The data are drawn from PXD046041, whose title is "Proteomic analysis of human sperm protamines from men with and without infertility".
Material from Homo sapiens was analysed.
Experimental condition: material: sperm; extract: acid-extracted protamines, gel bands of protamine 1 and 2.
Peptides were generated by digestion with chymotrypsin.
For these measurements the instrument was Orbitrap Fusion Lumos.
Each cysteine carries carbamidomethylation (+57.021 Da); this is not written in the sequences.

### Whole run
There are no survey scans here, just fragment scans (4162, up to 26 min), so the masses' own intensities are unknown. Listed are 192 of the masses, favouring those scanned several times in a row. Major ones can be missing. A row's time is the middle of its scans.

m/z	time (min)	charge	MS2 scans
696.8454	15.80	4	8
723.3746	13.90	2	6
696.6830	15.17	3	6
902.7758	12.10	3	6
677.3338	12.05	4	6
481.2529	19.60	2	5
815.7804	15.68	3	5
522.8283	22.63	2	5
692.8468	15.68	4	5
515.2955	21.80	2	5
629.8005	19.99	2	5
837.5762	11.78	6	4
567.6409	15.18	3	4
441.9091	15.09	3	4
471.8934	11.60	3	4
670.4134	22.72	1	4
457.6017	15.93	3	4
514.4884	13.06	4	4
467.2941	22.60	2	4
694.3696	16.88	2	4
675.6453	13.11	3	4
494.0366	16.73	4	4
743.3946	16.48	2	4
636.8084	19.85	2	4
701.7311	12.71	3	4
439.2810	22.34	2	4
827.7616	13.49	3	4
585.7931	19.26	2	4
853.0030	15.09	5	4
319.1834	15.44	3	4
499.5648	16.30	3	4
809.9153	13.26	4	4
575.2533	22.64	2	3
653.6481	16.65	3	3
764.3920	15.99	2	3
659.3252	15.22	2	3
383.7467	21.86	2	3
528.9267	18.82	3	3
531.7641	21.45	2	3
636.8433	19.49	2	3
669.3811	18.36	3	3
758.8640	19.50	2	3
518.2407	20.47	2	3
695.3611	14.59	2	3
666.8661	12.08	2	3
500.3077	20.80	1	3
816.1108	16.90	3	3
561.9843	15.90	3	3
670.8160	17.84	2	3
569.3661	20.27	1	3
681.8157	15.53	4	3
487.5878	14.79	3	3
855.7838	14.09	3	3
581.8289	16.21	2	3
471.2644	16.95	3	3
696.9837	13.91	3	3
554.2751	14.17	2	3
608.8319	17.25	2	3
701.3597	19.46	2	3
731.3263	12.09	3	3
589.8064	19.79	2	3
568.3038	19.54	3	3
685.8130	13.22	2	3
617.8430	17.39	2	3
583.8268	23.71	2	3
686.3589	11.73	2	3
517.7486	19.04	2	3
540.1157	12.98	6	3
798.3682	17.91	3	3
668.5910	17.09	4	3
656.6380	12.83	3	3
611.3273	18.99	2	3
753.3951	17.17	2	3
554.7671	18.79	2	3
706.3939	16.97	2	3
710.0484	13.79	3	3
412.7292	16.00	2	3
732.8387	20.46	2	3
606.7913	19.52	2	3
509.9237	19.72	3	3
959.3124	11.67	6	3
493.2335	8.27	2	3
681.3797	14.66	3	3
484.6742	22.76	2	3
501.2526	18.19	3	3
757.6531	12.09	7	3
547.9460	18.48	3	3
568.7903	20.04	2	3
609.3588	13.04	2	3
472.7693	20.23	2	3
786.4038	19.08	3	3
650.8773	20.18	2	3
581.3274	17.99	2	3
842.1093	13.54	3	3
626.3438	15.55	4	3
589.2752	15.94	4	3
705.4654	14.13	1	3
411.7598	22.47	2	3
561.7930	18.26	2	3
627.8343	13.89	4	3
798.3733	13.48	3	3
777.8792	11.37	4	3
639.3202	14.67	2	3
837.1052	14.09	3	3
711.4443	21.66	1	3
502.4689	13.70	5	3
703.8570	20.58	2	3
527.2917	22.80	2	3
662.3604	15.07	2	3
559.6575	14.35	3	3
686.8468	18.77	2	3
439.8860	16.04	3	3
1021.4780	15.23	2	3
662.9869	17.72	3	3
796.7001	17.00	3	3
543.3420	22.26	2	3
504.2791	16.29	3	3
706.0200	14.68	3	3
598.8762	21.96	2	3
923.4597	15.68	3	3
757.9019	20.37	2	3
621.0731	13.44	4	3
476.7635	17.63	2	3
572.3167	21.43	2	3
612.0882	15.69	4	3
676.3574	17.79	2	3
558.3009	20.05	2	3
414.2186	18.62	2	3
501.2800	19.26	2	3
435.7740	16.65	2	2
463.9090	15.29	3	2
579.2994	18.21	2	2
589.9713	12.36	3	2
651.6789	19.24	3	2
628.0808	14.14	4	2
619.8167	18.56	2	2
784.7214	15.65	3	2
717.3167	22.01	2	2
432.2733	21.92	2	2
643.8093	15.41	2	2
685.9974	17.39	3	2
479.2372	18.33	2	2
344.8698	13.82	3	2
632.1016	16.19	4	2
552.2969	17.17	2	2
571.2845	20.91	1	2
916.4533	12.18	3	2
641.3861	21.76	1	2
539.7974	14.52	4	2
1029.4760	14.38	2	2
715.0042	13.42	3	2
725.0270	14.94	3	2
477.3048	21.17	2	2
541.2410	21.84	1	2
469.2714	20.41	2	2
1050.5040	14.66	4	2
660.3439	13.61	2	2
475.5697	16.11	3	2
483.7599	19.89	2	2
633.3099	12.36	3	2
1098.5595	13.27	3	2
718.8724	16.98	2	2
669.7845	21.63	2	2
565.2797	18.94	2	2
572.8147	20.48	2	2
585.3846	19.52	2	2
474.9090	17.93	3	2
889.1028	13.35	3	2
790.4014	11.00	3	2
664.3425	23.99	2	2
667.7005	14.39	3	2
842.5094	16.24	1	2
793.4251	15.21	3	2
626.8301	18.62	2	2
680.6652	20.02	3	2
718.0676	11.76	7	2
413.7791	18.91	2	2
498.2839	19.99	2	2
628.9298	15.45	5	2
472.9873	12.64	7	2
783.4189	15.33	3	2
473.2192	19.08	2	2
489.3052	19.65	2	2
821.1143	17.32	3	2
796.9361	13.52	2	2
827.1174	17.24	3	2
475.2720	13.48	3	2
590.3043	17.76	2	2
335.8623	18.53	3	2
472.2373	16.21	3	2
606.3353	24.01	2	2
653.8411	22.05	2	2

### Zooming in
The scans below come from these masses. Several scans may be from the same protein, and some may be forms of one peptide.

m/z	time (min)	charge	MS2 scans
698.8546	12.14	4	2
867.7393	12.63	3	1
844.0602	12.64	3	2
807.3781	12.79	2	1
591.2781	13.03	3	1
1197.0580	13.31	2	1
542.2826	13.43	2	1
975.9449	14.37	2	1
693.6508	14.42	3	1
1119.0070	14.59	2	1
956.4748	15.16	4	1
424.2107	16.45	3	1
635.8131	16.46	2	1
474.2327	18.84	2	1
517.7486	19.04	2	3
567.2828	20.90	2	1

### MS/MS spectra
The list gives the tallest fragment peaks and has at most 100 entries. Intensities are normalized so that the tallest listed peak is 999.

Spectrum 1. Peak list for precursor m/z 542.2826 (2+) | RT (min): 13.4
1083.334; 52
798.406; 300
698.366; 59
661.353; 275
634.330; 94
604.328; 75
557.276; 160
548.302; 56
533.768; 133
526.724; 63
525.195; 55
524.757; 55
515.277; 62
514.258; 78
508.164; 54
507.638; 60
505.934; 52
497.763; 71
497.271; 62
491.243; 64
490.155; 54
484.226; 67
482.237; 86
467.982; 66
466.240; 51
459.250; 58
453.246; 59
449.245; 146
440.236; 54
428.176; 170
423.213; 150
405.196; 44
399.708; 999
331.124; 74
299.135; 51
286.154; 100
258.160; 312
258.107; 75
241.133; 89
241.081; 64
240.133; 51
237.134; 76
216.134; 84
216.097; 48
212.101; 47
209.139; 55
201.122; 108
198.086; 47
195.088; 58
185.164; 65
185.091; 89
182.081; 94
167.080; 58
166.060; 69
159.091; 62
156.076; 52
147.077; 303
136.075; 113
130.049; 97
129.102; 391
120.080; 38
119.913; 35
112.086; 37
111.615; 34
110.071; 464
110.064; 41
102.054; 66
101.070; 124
Putative IDs:
1) WVHGLSKEQ (99%)
Interpreted peaks:
101.07  imm Q
102.05  imm E
110.07  imm H
130.05  y1-NH3
147.08  y1
159.09  imm W
195.09  internal HG
201.12  internal LS
209.14  internal VH-CO
216.13  internal SK
237.13  internal VH
258.11  y2-H2O
258.16  a2
286.15  b2
399.71  y7 2+
405.20  b3-H2O
423.21  b3
440.24  y8-H2O 2+
449.25  y8 2+
491.24  y4
533.77  prec-NH3 2+
604.33  y5
661.35  y6
798.41  y7

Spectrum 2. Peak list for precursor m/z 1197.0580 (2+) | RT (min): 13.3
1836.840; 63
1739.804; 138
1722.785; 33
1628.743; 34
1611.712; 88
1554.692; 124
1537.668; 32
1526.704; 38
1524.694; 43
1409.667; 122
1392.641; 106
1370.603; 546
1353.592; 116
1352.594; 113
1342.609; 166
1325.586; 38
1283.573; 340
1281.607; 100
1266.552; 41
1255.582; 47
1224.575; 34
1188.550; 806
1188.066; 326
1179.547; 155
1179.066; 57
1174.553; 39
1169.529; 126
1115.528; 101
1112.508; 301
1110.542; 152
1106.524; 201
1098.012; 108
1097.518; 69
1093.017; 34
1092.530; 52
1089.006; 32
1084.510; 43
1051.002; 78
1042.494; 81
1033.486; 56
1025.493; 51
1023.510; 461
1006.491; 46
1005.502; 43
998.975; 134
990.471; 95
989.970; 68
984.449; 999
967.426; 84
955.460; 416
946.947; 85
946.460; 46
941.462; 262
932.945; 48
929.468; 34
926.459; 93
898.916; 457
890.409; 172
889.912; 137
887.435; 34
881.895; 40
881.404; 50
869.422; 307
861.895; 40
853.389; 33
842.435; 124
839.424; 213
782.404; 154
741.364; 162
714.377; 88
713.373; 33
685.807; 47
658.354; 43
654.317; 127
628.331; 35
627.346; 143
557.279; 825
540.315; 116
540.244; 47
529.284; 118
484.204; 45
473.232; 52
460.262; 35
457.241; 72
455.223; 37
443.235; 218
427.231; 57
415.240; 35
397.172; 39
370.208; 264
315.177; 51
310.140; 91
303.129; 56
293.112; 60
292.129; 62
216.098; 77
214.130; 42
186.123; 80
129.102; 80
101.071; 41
Putative IDs:
1) RGTQNPSQDQGNSPSGKGISSQY (99%)
Interpreted peaks:
101.07  imm Q
186.12  internal GK
214.13  b2
216.10  internal SQ
292.13  y2-H2O
293.11  y2-NH3
303.13  internal SSQ
310.14  y2
315.18  b3
370.21  internal PSGK
397.17  y3
415.24  a4
427.23  internal PSGKG
443.24  b4
484.20  y4
529.28  a5
540.32  internal PSGKGI
557.28  b5
685.81  b13 2+
713.37  a7
741.36  b7
782.40  y7
839.42  y8
861.90  b17-NH3 2+
869.42  b8
889.91  b18-H2O 2+
890.41  b18-NH3 2+
898.92  b18 2+
926.46  y9
946.46  b19-H2O 2+
946.95  b19-NH3 2+
955.46  b19 2+
967.43  b9-NH3
984.45  b9
989.97  b20-H2O 2+
990.47  b20-NH3 2+
998.98  b20 2+
1005.50  y10-H2O
1006.49  y10-NH3
1023.51  y10
1033.49  b21-H2O 2+
1042.49  b21 2+
1084.51  a10
1092.53  y11-H2O
1097.52  b22-H2O 2+
1098.01  b22-NH3 2+
1106.52  b22 2+
1110.54  y11
1112.51  b10
1169.53  b11
1188.55  prec-NH3 2+
1224.58  y12
1255.58  a12
1266.55  b12-NH3
1281.61  y13
1283.57  b12
1342.61  a13
1352.59  b13-H2O
1353.59  b13-H2O iso1
1370.60  b13
1392.64  y14-NH3
1409.67  y14
1524.69  y15
1526.70  a15
1537.67  b15-NH3
1554.69  b15
1611.71  b16
1722.79  b17-NH3
1739.80  b17
1836.84  y18

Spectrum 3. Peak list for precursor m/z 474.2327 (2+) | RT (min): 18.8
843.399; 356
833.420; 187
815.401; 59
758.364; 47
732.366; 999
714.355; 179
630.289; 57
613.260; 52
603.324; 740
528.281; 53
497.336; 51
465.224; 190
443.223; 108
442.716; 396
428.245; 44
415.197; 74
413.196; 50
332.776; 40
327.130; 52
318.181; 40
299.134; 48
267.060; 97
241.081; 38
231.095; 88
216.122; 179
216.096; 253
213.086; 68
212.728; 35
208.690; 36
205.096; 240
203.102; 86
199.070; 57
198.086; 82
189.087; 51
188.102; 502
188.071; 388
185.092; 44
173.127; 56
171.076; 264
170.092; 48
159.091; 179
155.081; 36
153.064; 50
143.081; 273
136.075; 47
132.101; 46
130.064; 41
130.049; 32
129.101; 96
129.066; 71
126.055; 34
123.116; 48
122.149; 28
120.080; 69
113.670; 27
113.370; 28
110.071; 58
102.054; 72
Putative IDs:
1) NTEERLW (99%)
Interpreted peaks:
102.05  imm E
159.09  imm W
188.10  a2
198.09  b2-H2O
199.07  b2-NH3
203.10  internal TE-CO
205.10  y1
213.09  internal TE-H2O
216.10  b2
231.10  internal TE
318.18  y2
327.13  b3-H2O
465.22  prec-H2O 2+
528.28  internal EERL
603.32  y4
613.26  b5-NH3
630.29  b5
714.36  y5-H2O
732.37  y5
815.40  y6-H2O
833.42  y6

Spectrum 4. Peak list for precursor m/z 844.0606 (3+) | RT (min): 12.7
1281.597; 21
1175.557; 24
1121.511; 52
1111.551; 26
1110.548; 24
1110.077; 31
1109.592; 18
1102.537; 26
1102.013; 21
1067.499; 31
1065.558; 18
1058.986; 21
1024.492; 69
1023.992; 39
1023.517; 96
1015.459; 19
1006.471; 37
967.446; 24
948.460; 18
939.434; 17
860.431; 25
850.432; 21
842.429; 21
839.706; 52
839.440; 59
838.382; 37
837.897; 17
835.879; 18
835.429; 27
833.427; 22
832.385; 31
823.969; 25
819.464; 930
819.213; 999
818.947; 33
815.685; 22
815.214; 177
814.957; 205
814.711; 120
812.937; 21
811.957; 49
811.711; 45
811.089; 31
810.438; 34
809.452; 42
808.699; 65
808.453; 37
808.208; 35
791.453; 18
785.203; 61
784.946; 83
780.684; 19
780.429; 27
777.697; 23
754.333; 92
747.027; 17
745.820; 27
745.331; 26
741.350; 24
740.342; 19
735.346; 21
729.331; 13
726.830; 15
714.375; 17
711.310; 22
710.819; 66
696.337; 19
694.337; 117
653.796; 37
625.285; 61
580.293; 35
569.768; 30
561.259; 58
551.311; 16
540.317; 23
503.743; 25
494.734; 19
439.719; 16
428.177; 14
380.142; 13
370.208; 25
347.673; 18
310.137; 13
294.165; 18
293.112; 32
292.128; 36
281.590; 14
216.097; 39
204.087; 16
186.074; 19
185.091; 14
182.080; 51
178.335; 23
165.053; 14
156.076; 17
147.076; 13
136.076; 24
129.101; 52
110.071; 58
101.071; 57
Compared with scan 2, this peptide measures about 137.06 Da heavier. Shared peaks include that scan's y2, y8, y10, y11 and y13. Shifted by that mass, divided by the ion's charge: scan 2's b4 to 580.29 (b5 here), b5 to 694.34 (b6 here), b8 to 1006.47 (b9 here), b9 to 1121.51 (b10 here), b13 2+ to 754.33 (b14 2+ here).
Putative IDs:
1) HRGTQNPSQDQGNSPSGKGISSQY (99%)
Interpreted peaks:
101.07  imm Q
110.07  imm H
136.08  imm Y
182.08  y1
292.13  y2-H2O
293.11  y2-NH3
294.17  b2
310.14  y2
347.67  b6 2+
370.21  internal PSGK
380.14  y3-NH3
428.18  internal PSQD
439.72  b8 2+
494.73  b9-H2O 2+
503.74  b9 2+
540.32  internal PSGKGI
561.26  b10 2+
580.29  b5
625.29  b11 2+
653.80  b12 2+
694.34  b6
696.34  y14-H2O 2+
710.82  b13 2+
745.33  b14-H2O 2+
745.82  b14-NH3 2+
754.33  b14 2+
838.38  prec-NH3 3+
839.44  y8
967.45  b19 2+
1006.47  b9
1015.46  b20-NH3 2+
1023.52  y10
1023.99  b20 2+
1024.49  b20 2+ iso1
1058.99  b21-NH3 2+
1067.50  b21 2+
1102.01  b22-H2O 2+
1110.55  y11
1111.55  y11 iso1
1121.51  b10
1281.60  y13

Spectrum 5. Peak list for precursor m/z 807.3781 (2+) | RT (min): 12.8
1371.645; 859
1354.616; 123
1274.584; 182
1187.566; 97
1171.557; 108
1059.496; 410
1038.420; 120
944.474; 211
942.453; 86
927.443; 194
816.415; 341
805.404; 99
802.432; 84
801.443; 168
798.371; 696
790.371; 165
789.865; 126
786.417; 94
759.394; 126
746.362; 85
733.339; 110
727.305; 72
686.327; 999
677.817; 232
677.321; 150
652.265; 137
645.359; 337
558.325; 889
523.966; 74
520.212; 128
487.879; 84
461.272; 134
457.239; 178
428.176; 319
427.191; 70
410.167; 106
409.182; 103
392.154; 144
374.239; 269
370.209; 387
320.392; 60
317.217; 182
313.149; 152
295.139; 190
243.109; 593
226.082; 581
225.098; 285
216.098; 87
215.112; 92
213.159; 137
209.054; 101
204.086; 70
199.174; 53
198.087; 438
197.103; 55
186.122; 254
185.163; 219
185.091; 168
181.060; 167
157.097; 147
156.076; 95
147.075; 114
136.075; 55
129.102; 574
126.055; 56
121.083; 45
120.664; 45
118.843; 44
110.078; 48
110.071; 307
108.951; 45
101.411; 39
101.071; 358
Putative IDs:
1) QNPSQDQGNSPSGKGL (50%)
2) QNPSQDQGNSPSGKGI (50%)
The sequence fits with Ile and with Leu.
Interpreted peaks (first sequence):
101.07  a1
157.10  internal PS-CO
185.09  internal PS
186.12  internal GK
198.09  internal SQ-H2O
215.11  a2
216.10  internal SQ
225.10  b2-H2O
226.08  b2-NH3
243.11  b2
295.14  internal PSQ-H2O
313.15  internal PSQ
317.22  y3
370.21  internal PSGK
374.24  y4
409.18  b4-H2O
410.17  b4-NH3
427.19  b4
428.18  internal PSQD
461.27  y5
558.33  y6
645.36  y7
652.27  b6-H2O
677.32  y14-H2O 2+
677.82  y14-NH3 2+
686.33  y14 2+
759.39  y8
798.37  prec-H2O 2+
816.42  y9
927.44  y10-NH3
944.47  y10
1038.42  b10-H2O
1059.50  y11
1187.57  y12
1274.58  y13
1354.62  y14-NH3
1371.65  y14

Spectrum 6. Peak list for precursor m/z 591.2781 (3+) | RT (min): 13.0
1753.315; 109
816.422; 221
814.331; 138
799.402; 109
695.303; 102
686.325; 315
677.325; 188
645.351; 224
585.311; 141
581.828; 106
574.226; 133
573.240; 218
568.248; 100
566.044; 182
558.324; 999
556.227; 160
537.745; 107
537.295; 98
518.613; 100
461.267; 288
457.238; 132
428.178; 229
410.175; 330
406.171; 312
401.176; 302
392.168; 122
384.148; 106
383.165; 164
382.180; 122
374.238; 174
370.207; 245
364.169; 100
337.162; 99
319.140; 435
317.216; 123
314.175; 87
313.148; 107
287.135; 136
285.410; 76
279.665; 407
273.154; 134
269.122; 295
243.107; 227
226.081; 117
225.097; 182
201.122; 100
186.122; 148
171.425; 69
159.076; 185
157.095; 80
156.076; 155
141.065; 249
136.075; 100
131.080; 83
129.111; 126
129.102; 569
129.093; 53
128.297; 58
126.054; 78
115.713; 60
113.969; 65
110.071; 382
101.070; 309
Putative IDs:
1) GTQNPSQDQGNSPSGKGL (50%)
2) GTQNPSQDQGNSPSGKGI (50%)
The sequence fits with Ile and with Leu.
Interpreted peaks (first sequence):
101.07  imm Q
131.08  a2
141.07  b2-H2O
159.08  b2
186.12  internal GK
243.11  internal QN
269.12  b3-H2O
273.15  internal SGK
279.67  y6 2+
287.14  b3
313.15  internal PSQ
314.18  y7-H2O 2+
317.22  y3
370.21  internal PSGK
374.24  y4
383.17  b4-H2O
384.15  b4-NH3
401.18  b4
428.18  internal PSQD
461.27  y5
558.32  y6
645.35  y7
677.33  y14-H2O 2+
686.33  y14 2+
695.30  b7-H2O
799.40  y9-NH3
816.42  y9

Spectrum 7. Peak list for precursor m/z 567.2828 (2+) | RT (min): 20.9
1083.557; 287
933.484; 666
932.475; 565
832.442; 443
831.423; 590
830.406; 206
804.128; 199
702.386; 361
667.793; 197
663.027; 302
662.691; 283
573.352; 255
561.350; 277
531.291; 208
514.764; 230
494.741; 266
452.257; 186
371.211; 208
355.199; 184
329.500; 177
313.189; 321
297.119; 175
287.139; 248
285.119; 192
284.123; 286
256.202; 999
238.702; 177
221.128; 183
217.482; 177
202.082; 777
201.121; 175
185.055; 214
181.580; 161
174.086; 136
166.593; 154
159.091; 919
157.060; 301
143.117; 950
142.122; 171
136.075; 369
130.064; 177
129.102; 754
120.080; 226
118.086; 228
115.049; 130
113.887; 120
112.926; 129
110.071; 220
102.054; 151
Putative IDs:
1) SNTEERLWV (99%)
Interpreted peaks:
102.05  imm E
118.09  y1
159.09  imm W
174.09  a2
185.06  b2-NH3
202.08  b2
285.12  b3-H2O
514.76  y8-H2O 2+
573.35  y4
702.39  y5
830.41  b7
831.42  y6
932.48  y7
933.48  y7 iso1

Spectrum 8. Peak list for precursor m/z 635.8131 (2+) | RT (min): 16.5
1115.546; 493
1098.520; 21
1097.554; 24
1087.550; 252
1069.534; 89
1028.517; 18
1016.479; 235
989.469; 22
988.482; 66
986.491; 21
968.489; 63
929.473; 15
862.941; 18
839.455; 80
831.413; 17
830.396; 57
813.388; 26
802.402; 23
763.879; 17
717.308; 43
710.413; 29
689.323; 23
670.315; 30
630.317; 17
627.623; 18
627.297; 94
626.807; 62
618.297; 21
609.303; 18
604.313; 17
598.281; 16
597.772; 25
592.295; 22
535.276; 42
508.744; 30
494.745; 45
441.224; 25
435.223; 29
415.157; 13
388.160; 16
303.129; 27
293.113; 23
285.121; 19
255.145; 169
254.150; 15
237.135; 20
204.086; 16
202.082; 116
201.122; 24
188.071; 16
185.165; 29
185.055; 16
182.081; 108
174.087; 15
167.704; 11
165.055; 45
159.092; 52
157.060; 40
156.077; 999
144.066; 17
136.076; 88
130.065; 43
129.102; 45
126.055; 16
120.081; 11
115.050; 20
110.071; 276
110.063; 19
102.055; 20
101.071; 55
Compared with scan 7, this peptide measures about 137.06 Da heavier. The peaks in common include scan 7's b2 and b7. Shifted by that mass: that scan's y1 to 255.15 (y2 here), y4 to 710.41 (y5 here), y5 to 839.46 (y6 here), y6 to 968.49 (y7 here), y7 to 1069.53 (y8 here).
Putative IDs:
1) SNTEERLWVH (99%)
Interpreted peaks:
102.06  imm E
110.07  imm H
156.08  y1
159.09  imm W
174.09  a2
185.06  b2-NH3
202.08  b2
237.14  y2-H2O
255.15  y2
285.12  b3-H2O
303.13  b3
441.22  y3
508.74  b8 2+
535.28  y8 2+
592.30  y9 2+
626.81  prec-H2O 2+
627.30  prec-NH3 2+
689.32  a6
710.41  y5
717.31  b6
802.40  a7
830.40  b7
839.46  y6
968.49  y7
988.48  a8
1016.48  b8
1069.53  y8
1087.55  a9
1097.55  b9-H2O
1098.52  b9-NH3
1115.55  b9

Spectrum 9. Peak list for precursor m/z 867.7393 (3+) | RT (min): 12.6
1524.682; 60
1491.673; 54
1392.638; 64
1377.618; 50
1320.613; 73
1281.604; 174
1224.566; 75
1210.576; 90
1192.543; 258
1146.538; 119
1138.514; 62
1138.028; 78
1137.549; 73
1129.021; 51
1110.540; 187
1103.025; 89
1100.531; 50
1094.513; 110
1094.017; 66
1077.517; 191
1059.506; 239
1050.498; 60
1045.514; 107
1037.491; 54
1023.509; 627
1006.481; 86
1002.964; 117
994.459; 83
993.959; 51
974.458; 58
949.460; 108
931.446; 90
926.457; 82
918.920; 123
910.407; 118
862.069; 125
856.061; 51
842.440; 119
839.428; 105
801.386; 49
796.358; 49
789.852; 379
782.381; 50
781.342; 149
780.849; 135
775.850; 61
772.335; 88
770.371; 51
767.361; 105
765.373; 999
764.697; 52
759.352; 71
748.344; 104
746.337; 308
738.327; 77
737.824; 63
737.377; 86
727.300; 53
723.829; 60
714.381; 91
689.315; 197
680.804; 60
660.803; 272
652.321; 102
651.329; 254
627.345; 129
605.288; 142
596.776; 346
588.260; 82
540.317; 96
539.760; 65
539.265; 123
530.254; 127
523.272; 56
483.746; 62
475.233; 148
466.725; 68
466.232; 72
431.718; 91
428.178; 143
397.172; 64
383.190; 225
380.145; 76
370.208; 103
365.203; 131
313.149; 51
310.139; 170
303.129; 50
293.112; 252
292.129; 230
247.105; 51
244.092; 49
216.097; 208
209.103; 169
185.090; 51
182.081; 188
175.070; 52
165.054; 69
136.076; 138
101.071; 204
Against scan 4, the neutral mass is about 71.04 Da heavier. Recurring here: that scan's y1, y2, y8, y10, y11 and y13. Shifted by that mass, divided by the ion's charge: scan 4's b2 to 365.20 (b3 here), b5 to 651.33 (b6 here), b6 to 765.37 (b7 here), b6 2+ to 383.19 (b7 2+ here), b8 2+ to 475.23 (b9 2+ here).
Putative IDs:
1) AHRGTQNPSQDQGNSPSGKGISSQY (99%)
Interpreted peaks:
101.07  imm Q
136.08  imm Y
175.07  internal SS
182.08  y1
185.09  internal PS
209.10  b2
216.10  internal SQ
244.09  internal QD
292.13  y2-H2O
293.11  y2-NH3
303.13  internal SSQ
310.14  y2
313.15  internal PSQ
365.20  b3
370.21  internal PSGK
380.15  y3-NH3
383.19  b7 2+
397.17  y3
428.18  internal PSQD
431.72  b8 2+
466.23  b9-H2O 2+
466.73  b9-NH3 2+
475.23  b9 2+
523.27  b5
530.25  b10-H2O 2+
539.27  b10 2+
540.32  internal PSGKGI
588.26  b11-NH3 2+
596.78  b11 2+
651.33  b6
660.80  b12 2+
680.80  b13-NH3 2+
689.32  b13 2+
737.38  a7
737.82  b14-NH3 2+
738.33  b14-NH3 2+ iso1
746.34  b14 2+
748.34  b7-NH3
765.37  b7
780.85  b15-H2O 2+
781.34  b15-NH3 2+
789.85  b15 2+
839.43  y8
862.07  prec-NH3 3+
910.41  b18 2+
918.92  y18 2+
926.46  y9
931.45  b9-H2O
949.46  b9
974.46  b19 2+
993.96  b20-H2O 2+
994.46  b20-NH3 2+
1002.96  b20 2+
1006.48  y10-NH3
1023.51  y10
1050.50  b21-H2O 2+
1059.51  b21 2+
1077.52  b10
1094.02  b22-H2O 2+
1094.51  b22-NH3 2+
1103.03  b22 2+
1110.54  y11
1138.03  b23-NH3 2+
1146.54  b23 2+
1192.54  b11
1210.58  b24 2+
1281.60  y13
1320.61  b12
1377.62  b13
1392.64  y14-NH3
1491.67  b14
1524.68  y15

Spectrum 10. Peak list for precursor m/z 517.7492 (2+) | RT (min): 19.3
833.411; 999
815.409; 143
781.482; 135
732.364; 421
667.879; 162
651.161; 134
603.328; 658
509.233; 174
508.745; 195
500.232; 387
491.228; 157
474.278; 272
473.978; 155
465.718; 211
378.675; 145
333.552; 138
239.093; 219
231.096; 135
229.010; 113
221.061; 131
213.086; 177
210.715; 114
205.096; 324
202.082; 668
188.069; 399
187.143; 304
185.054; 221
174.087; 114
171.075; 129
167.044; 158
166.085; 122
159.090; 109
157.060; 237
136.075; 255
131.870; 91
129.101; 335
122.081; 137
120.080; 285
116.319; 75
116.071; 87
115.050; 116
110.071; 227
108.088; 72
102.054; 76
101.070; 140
Relative to scan 3, the neutral mass is about 87.03 Da heavier. Recurring here: that scan's y1, y4, y5 and y6.
Putative IDs:
1) SNTEERLW (99%)
Interpreted peaks:
102.05  imm E
159.09  imm W
174.09  a2
185.05  b2-NH3
202.08  b2
205.10  y1
213.09  internal TE-H2O
231.10  internal TE
465.72  y7-NH3 2+
474.28  y3
508.75  prec-H2O 2+
509.23  prec-NH3 2+
603.33  y4
732.36  y5
815.41  y6-H2O
833.41  y6

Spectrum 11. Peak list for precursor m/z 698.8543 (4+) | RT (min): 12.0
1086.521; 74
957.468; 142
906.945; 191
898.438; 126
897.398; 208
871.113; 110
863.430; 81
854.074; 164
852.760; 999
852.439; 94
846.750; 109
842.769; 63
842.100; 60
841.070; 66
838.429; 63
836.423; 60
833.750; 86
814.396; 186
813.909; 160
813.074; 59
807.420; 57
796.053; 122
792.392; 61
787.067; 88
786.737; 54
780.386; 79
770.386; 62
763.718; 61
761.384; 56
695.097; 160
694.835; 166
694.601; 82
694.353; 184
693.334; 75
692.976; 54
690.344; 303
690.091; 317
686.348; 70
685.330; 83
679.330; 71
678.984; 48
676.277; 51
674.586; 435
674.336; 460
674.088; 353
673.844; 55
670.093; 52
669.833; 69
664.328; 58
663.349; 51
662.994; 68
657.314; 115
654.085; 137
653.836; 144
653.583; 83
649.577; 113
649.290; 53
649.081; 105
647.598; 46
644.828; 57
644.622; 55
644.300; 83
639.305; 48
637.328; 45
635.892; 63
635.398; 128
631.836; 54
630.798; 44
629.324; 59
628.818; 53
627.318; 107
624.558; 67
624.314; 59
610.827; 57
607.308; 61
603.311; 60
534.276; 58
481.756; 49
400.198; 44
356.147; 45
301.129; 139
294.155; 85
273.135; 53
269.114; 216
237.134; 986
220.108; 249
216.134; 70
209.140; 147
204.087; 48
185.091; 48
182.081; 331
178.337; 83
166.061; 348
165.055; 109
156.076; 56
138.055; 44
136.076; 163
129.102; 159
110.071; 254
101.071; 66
Putative IDs:
1) VHGLSKEQTSVSGAQ[+0.9840]KGRKQGGSQSSY (30%)
2) VHGLSKEQTSVSGAQKGRKQGGSQ[+0.9840]SSY (25%)
3) VHGLSKEQTSVSGAQKGRKQ[+0.9840]GGSQSSY (25%)
The site of the modification is ambiguous.
Interpreted peaks (first sequence):
101.07  imm Q
110.07  imm H
136.08  imm Y
182.08  y1
209.14  a2
237.13  b2
269.11  y2
294.16  b3
356.15  y3
481.76  b9-H2O 2+
534.28  b10 2+
627.32  b12 2+
674.09  y26 4+
674.34  y26 4+ iso1
674.59  y26 4+ iso2
694.35  prec-H2O 4+
694.60  prec-NH3 4+
761.38  y15-H2O 2+
770.39  y15 2+
796.05  y23 3+
833.75  y24 3+
842.10  b25 3+
852.76  y25 3+
863.43  y17 2+
871.11  b26 3+
898.44  y26 3+
906.95  y18 2+
957.47  y19 2+

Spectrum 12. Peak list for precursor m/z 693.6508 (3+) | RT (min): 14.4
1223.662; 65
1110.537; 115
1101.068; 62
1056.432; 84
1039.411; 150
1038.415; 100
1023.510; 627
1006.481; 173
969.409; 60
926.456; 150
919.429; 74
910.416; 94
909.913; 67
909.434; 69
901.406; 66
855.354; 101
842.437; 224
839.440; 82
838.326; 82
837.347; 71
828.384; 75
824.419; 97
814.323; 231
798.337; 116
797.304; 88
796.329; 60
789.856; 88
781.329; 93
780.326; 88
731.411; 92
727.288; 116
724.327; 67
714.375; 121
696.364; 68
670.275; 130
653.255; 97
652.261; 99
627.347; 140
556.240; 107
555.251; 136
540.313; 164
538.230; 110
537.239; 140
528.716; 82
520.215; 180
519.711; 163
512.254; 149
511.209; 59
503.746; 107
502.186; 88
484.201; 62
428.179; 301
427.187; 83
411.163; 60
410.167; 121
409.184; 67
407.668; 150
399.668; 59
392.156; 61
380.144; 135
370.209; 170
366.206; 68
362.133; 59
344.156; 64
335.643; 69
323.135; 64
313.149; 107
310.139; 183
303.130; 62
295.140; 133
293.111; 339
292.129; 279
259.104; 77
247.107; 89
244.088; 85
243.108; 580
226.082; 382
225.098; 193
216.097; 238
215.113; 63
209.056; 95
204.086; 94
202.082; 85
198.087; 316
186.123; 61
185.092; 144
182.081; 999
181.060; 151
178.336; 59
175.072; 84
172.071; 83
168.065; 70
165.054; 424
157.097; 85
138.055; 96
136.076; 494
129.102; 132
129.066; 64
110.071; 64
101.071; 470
Compared with scan 2, this peptide measures about 314.17 Da lighter. The peaks in common include that scan's y2, y4, y9, y10 and y11. Moved by the same mass: scan 2's b5 to 243.11 (b2 here), b7 to 427.19 (b4 here), b8 to 555.25 (b5 here), b9 to 670.28 (b6 here), b10 to 798.34 (b7 here).
Putative IDs:
1) QNPSQDQGNSPSGKGISSQY (99%)
Interpreted peaks:
101.07  a1
136.08  imm Y
157.10  internal PS-CO
172.07  internal GN
175.07  internal SS
182.08  y1
185.09  internal PS
186.12  internal GK
198.09  internal SQ-H2O
202.08  internal NS
215.11  a2
216.10  internal SQ
225.10  b2-H2O
226.08  b2-NH3
243.11  b2
259.10  internal GNS
292.13  y2-H2O
293.11  y2-NH3
295.14  internal PSQ-H2O
303.13  internal SSQ
310.14  y2
313.15  internal PSQ
323.14  b3-NH3
370.21  internal PSGK
380.14  y3-NH3
409.18  b4-H2O
410.17  b4-NH3
427.19  b4
428.18  internal PSQD
484.20  y4
503.75  y10-NH3 2+
512.25  y10 2+
537.24  b5-H2O
538.23  b5-NH3
540.31  internal PSGKGI
555.25  b5
652.26  b6-H2O
653.26  b6-NH3
670.28  b6
780.33  b7-H2O
789.86  b16-NH3 2+
798.34  b7
837.35  b8-H2O
838.33  b8-NH3
855.35  b8
909.43  y9-NH3
909.91  y18-H2O 2+
910.42  y18-NH3 2+
926.46  y9
969.41  b9
1006.48  y10-NH3
1023.51  y10
1038.42  b10-H2O
1039.41  b10-NH3
1056.43  b10
1110.54  y11

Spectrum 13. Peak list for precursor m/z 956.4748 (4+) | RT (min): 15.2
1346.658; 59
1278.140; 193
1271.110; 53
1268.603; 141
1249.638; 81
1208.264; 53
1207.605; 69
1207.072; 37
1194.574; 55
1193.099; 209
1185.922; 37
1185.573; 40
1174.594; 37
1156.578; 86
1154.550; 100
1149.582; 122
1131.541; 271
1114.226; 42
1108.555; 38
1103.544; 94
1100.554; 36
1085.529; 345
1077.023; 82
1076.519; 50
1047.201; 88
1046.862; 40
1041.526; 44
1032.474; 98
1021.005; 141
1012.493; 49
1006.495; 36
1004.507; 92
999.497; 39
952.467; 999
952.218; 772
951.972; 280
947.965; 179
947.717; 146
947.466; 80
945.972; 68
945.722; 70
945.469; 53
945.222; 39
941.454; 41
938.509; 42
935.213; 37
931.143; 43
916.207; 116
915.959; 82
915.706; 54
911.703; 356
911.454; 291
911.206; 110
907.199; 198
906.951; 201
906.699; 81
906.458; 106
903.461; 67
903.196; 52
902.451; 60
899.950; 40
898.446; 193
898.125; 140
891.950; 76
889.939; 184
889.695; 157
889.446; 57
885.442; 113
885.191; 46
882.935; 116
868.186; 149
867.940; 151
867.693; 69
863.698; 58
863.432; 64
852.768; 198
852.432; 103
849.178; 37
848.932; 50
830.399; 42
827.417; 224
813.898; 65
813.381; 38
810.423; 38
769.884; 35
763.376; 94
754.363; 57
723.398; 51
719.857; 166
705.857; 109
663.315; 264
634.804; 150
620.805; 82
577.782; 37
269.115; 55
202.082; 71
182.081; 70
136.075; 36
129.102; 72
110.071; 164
Putative IDs:
1) SNTEERLW[+15.9949]VHGLSKEQTSVSGAQKGRKQGGSQSSY (90%)
Interpreted peaks:
110.07  imm H
136.08  imm Y
182.08  y1
202.08  b2
269.12  y2
577.78  y11 2+
634.80  b10 2+
663.32  b11 2+
705.86  y13 2+
719.86  b12 2+
754.36  b13-H2O 2+
763.38  b13 2+
769.88  y15 2+
813.38  b7-NH3
827.42  b14 2+
830.40  b7
852.43  y25 3+
852.77  y25 3+ iso1
882.94  b15-H2O 2+
891.95  b15 2+
898.13  y26 3+
906.46  y18 2+
931.14  y27 3+
947.47  b16-NH3 2+
947.97  y19-H2O 2+
951.97  prec-H2O 4+
952.22  prec-NH3 4+
952.47  prec-NH3 4+ iso1
1006.50  b17 2+
1012.49  y20-NH3 2+
1021.01  y20 2+
1032.47  b8
1046.86  b28 3+
1047.20  b28 3+ iso1
1076.52  y21-H2O 2+
1077.02  y21-NH3 2+
1085.53  y21 2+
1103.54  a9
1131.54  b9
1149.58  y22 2+
1154.55  y11
1156.58  b32 3+
1185.57  b33 3+
1193.10  y23 2+
1207.07  b22 2+
1249.64  y24 2+
1268.60  b10
1271.11  b23 2+
1278.14  y25 2+
1346.66  y26 2+

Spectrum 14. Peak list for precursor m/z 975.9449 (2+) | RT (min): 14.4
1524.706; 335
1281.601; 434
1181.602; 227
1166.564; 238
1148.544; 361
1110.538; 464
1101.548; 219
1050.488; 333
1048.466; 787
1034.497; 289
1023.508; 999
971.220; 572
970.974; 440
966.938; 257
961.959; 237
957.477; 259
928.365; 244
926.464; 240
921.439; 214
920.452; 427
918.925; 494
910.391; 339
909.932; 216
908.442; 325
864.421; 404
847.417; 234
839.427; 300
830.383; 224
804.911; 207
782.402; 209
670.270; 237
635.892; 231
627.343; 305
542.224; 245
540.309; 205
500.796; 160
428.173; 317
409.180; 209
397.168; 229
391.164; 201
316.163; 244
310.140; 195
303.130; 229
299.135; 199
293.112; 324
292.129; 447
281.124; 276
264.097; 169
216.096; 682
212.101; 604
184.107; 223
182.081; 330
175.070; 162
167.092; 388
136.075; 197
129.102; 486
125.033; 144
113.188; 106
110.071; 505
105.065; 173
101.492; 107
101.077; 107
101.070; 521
Against scan 12, the neutral mass is about 128.06 Da lighter. Shared peaks include that scan's y1, y2, y9, y10 and y11. Shifted by that mass: scan 12's b4 to 299.14 (b3 here), b6 to 542.22 (b5 here), b7 to 670.27 (b6 here), b10 to 928.37 (b9 here).
Putative IDs:
1) NPSQDQGNSPSGKGISSQY (99%)
Interpreted peaks:
101.07  imm Q
136.08  imm Y
175.07  internal SS
182.08  y1
184.11  a2
212.10  b2
216.10  internal SQ
281.12  b3-H2O
292.13  y2-H2O
293.11  y2-NH3
299.14  b3
303.13  internal SSQ
310.14  y2
397.17  y3
409.18  b4-H2O
428.17  internal PSQD
540.31  internal PSGKGI
542.22  b5
670.27  b6
782.40  y7
839.43  y8
908.44  y9-H2O
909.93  y18-H2O 2+
910.39  y18-NH3 2+
918.93  y18 2+
926.46  y9
928.37  b9
966.94  prec-H2O 2+
1023.51  y10
1110.54  y11
1281.60  y13
1524.71  y15

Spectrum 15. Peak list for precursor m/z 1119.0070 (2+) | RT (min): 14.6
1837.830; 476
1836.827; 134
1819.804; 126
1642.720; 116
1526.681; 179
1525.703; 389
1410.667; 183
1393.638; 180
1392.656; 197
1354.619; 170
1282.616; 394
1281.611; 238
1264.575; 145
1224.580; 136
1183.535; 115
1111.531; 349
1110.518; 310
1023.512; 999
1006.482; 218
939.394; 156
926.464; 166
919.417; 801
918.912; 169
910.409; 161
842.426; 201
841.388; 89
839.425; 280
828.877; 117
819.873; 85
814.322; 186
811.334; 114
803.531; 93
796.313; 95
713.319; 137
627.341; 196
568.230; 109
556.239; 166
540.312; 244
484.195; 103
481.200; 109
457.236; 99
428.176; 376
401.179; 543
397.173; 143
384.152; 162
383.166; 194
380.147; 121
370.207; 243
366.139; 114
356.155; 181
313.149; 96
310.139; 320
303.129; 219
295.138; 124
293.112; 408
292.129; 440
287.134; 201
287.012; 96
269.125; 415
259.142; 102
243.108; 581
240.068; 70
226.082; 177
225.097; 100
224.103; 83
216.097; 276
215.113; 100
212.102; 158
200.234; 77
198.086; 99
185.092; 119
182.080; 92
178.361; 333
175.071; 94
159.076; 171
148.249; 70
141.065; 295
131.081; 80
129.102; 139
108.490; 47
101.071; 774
Against scan 2, the neutral mass is about 156.10 Da lighter. Shared peaks include scan 2's y3, y4, y8, y9, y10, y12, y13 and y18. Moved by the same mass: that scan's b3 to 159.08 (b2 here), b4 to 287.13 (b3 here), b5 to 401.18 (b4 here), b8 to 713.32 (b7 here).
Putative IDs:
1) GTQNPSQDQGNSPSGKGISSQY (99%)
Interpreted peaks:
101.07  imm Q
131.08  a2
141.07  b2-H2O
159.08  b2
182.08  y1
259.14  a3
269.13  b3-H2O
287.13  b3
292.13  y2-H2O
293.11  y2-NH3
295.14  internal PSQ-H2O
303.13  internal SSQ
310.14  y2
313.15  internal PSQ
356.16  internal GNSP
370.21  internal PSGK
380.15  y3-NH3
383.17  b4-H2O
384.15  b4-NH3
397.17  y3
401.18  b4
428.18  internal PSQD
481.20  b5-NH3
484.20  y4
540.31  internal PSGKGI
568.23  b6-NH3
713.32  b7
811.33  b8-NH3
839.43  y8
910.41  y18-NH3 2+
918.91  y18 2+
926.46  y9
939.39  b9-NH3
1006.48  y10-NH3
1023.51  y10
1224.58  y12
1264.58  y13-NH3
1281.61  y13
1392.66  y14-NH3
1819.80  y18-NH3
1836.83  y18

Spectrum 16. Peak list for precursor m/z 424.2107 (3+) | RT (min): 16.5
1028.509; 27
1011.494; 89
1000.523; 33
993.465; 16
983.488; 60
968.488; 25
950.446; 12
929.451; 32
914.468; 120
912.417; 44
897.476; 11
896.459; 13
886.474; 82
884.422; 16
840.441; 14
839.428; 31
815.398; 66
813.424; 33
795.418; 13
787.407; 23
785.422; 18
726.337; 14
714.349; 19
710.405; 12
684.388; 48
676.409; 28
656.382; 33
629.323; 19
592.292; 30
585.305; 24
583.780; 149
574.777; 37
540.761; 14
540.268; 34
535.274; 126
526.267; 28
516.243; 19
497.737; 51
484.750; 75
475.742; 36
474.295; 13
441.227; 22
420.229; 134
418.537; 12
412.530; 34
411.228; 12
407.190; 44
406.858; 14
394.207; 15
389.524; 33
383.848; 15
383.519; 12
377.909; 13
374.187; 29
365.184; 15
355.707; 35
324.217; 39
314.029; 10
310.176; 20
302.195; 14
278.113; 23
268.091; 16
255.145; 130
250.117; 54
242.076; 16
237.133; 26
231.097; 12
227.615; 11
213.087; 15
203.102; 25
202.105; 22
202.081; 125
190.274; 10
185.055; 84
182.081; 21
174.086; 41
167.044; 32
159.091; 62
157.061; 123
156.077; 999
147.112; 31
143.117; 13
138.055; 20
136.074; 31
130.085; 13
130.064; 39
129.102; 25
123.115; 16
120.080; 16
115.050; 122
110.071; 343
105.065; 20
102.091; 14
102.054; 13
The same neutral mass as scan 8, in a different charge state and at about the same time. The peaks in common include that scan's b2, y1, y2, y3, y5, y7, y8 2+ and y9 2+.
Putative IDs:
1) SNTEERLWVH (99%)
Interpreted peaks:
102.05  imm E
110.07  imm H
156.08  y1
159.09  imm W
174.09  a2
185.06  b2-NH3
202.08  b2
203.10  internal TE-CO
213.09  internal TE-H2O
231.10  internal TE
237.13  y2-H2O
255.15  y2
355.71  y5 2+
407.19  b7-NH3 2+
418.54  prec-NH3 3+
420.23  y6 2+
441.23  y3
475.74  y7-H2O 2+
484.75  y7 2+
516.24  internal TEER
526.27  y8-H2O 2+
535.27  y8 2+
583.78  y9-NH3 2+
592.29  y9 2+
710.41  y5
968.49  y7

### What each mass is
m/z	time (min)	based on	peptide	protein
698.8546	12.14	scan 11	VHGLSKEQTSVSGAQ[+0.9840]KGRKQGGSQSSY (site uncertain)	SEMG1
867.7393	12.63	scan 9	AHRGTQNPSQDQGNSPSGKGISSQY	SEMG1
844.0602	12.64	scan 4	HRGTQNPSQDQGNSPSGKGISSQY	SEMG1
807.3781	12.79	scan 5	QNPSQDQGNSPSGKGL (I or L uncertain)	SEMG1 (or a close relative)
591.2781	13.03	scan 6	GTQNPSQDQGNSPSGKGL (I or L uncertain)	SEMG1 (or a close relative)
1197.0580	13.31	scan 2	RGTQNPSQDQGNSPSGKGISSQY	SEMG1
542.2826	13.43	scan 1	WVHGLSKEQ	SEMG1 (or a close relative)
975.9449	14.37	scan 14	NPSQDQGNSPSGKGISSQY	SEMG1
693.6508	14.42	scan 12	QNPSQDQGNSPSGKGISSQY	SEMG1
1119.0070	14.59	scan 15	GTQNPSQDQGNSPSGKGISSQY	SEMG1
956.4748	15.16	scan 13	SNTEERLW[+15.9949]VHGLSKEQTSVSGAQKGRKQGGSQSSY	SEMG1
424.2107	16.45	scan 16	SNTEERLWVH	SEMG1
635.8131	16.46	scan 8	SNTEERLWVH	SEMG1
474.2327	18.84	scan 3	NTEERLW	SEMG1
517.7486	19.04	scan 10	SNTEERLW	SEMG1
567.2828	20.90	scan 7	SNTEERLWV	SEMG1

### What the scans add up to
- Scans 1, 2, 3, 4, 5, 6, 7, 8, 9, 10, 11, 12, 13, 14, 15 and 16: 15 peptides of Semenogelin-1 (SEMG1, P04279). These scans cover residues 135-194 of its 462 residues. 3 of the peptides could also come from a close relative.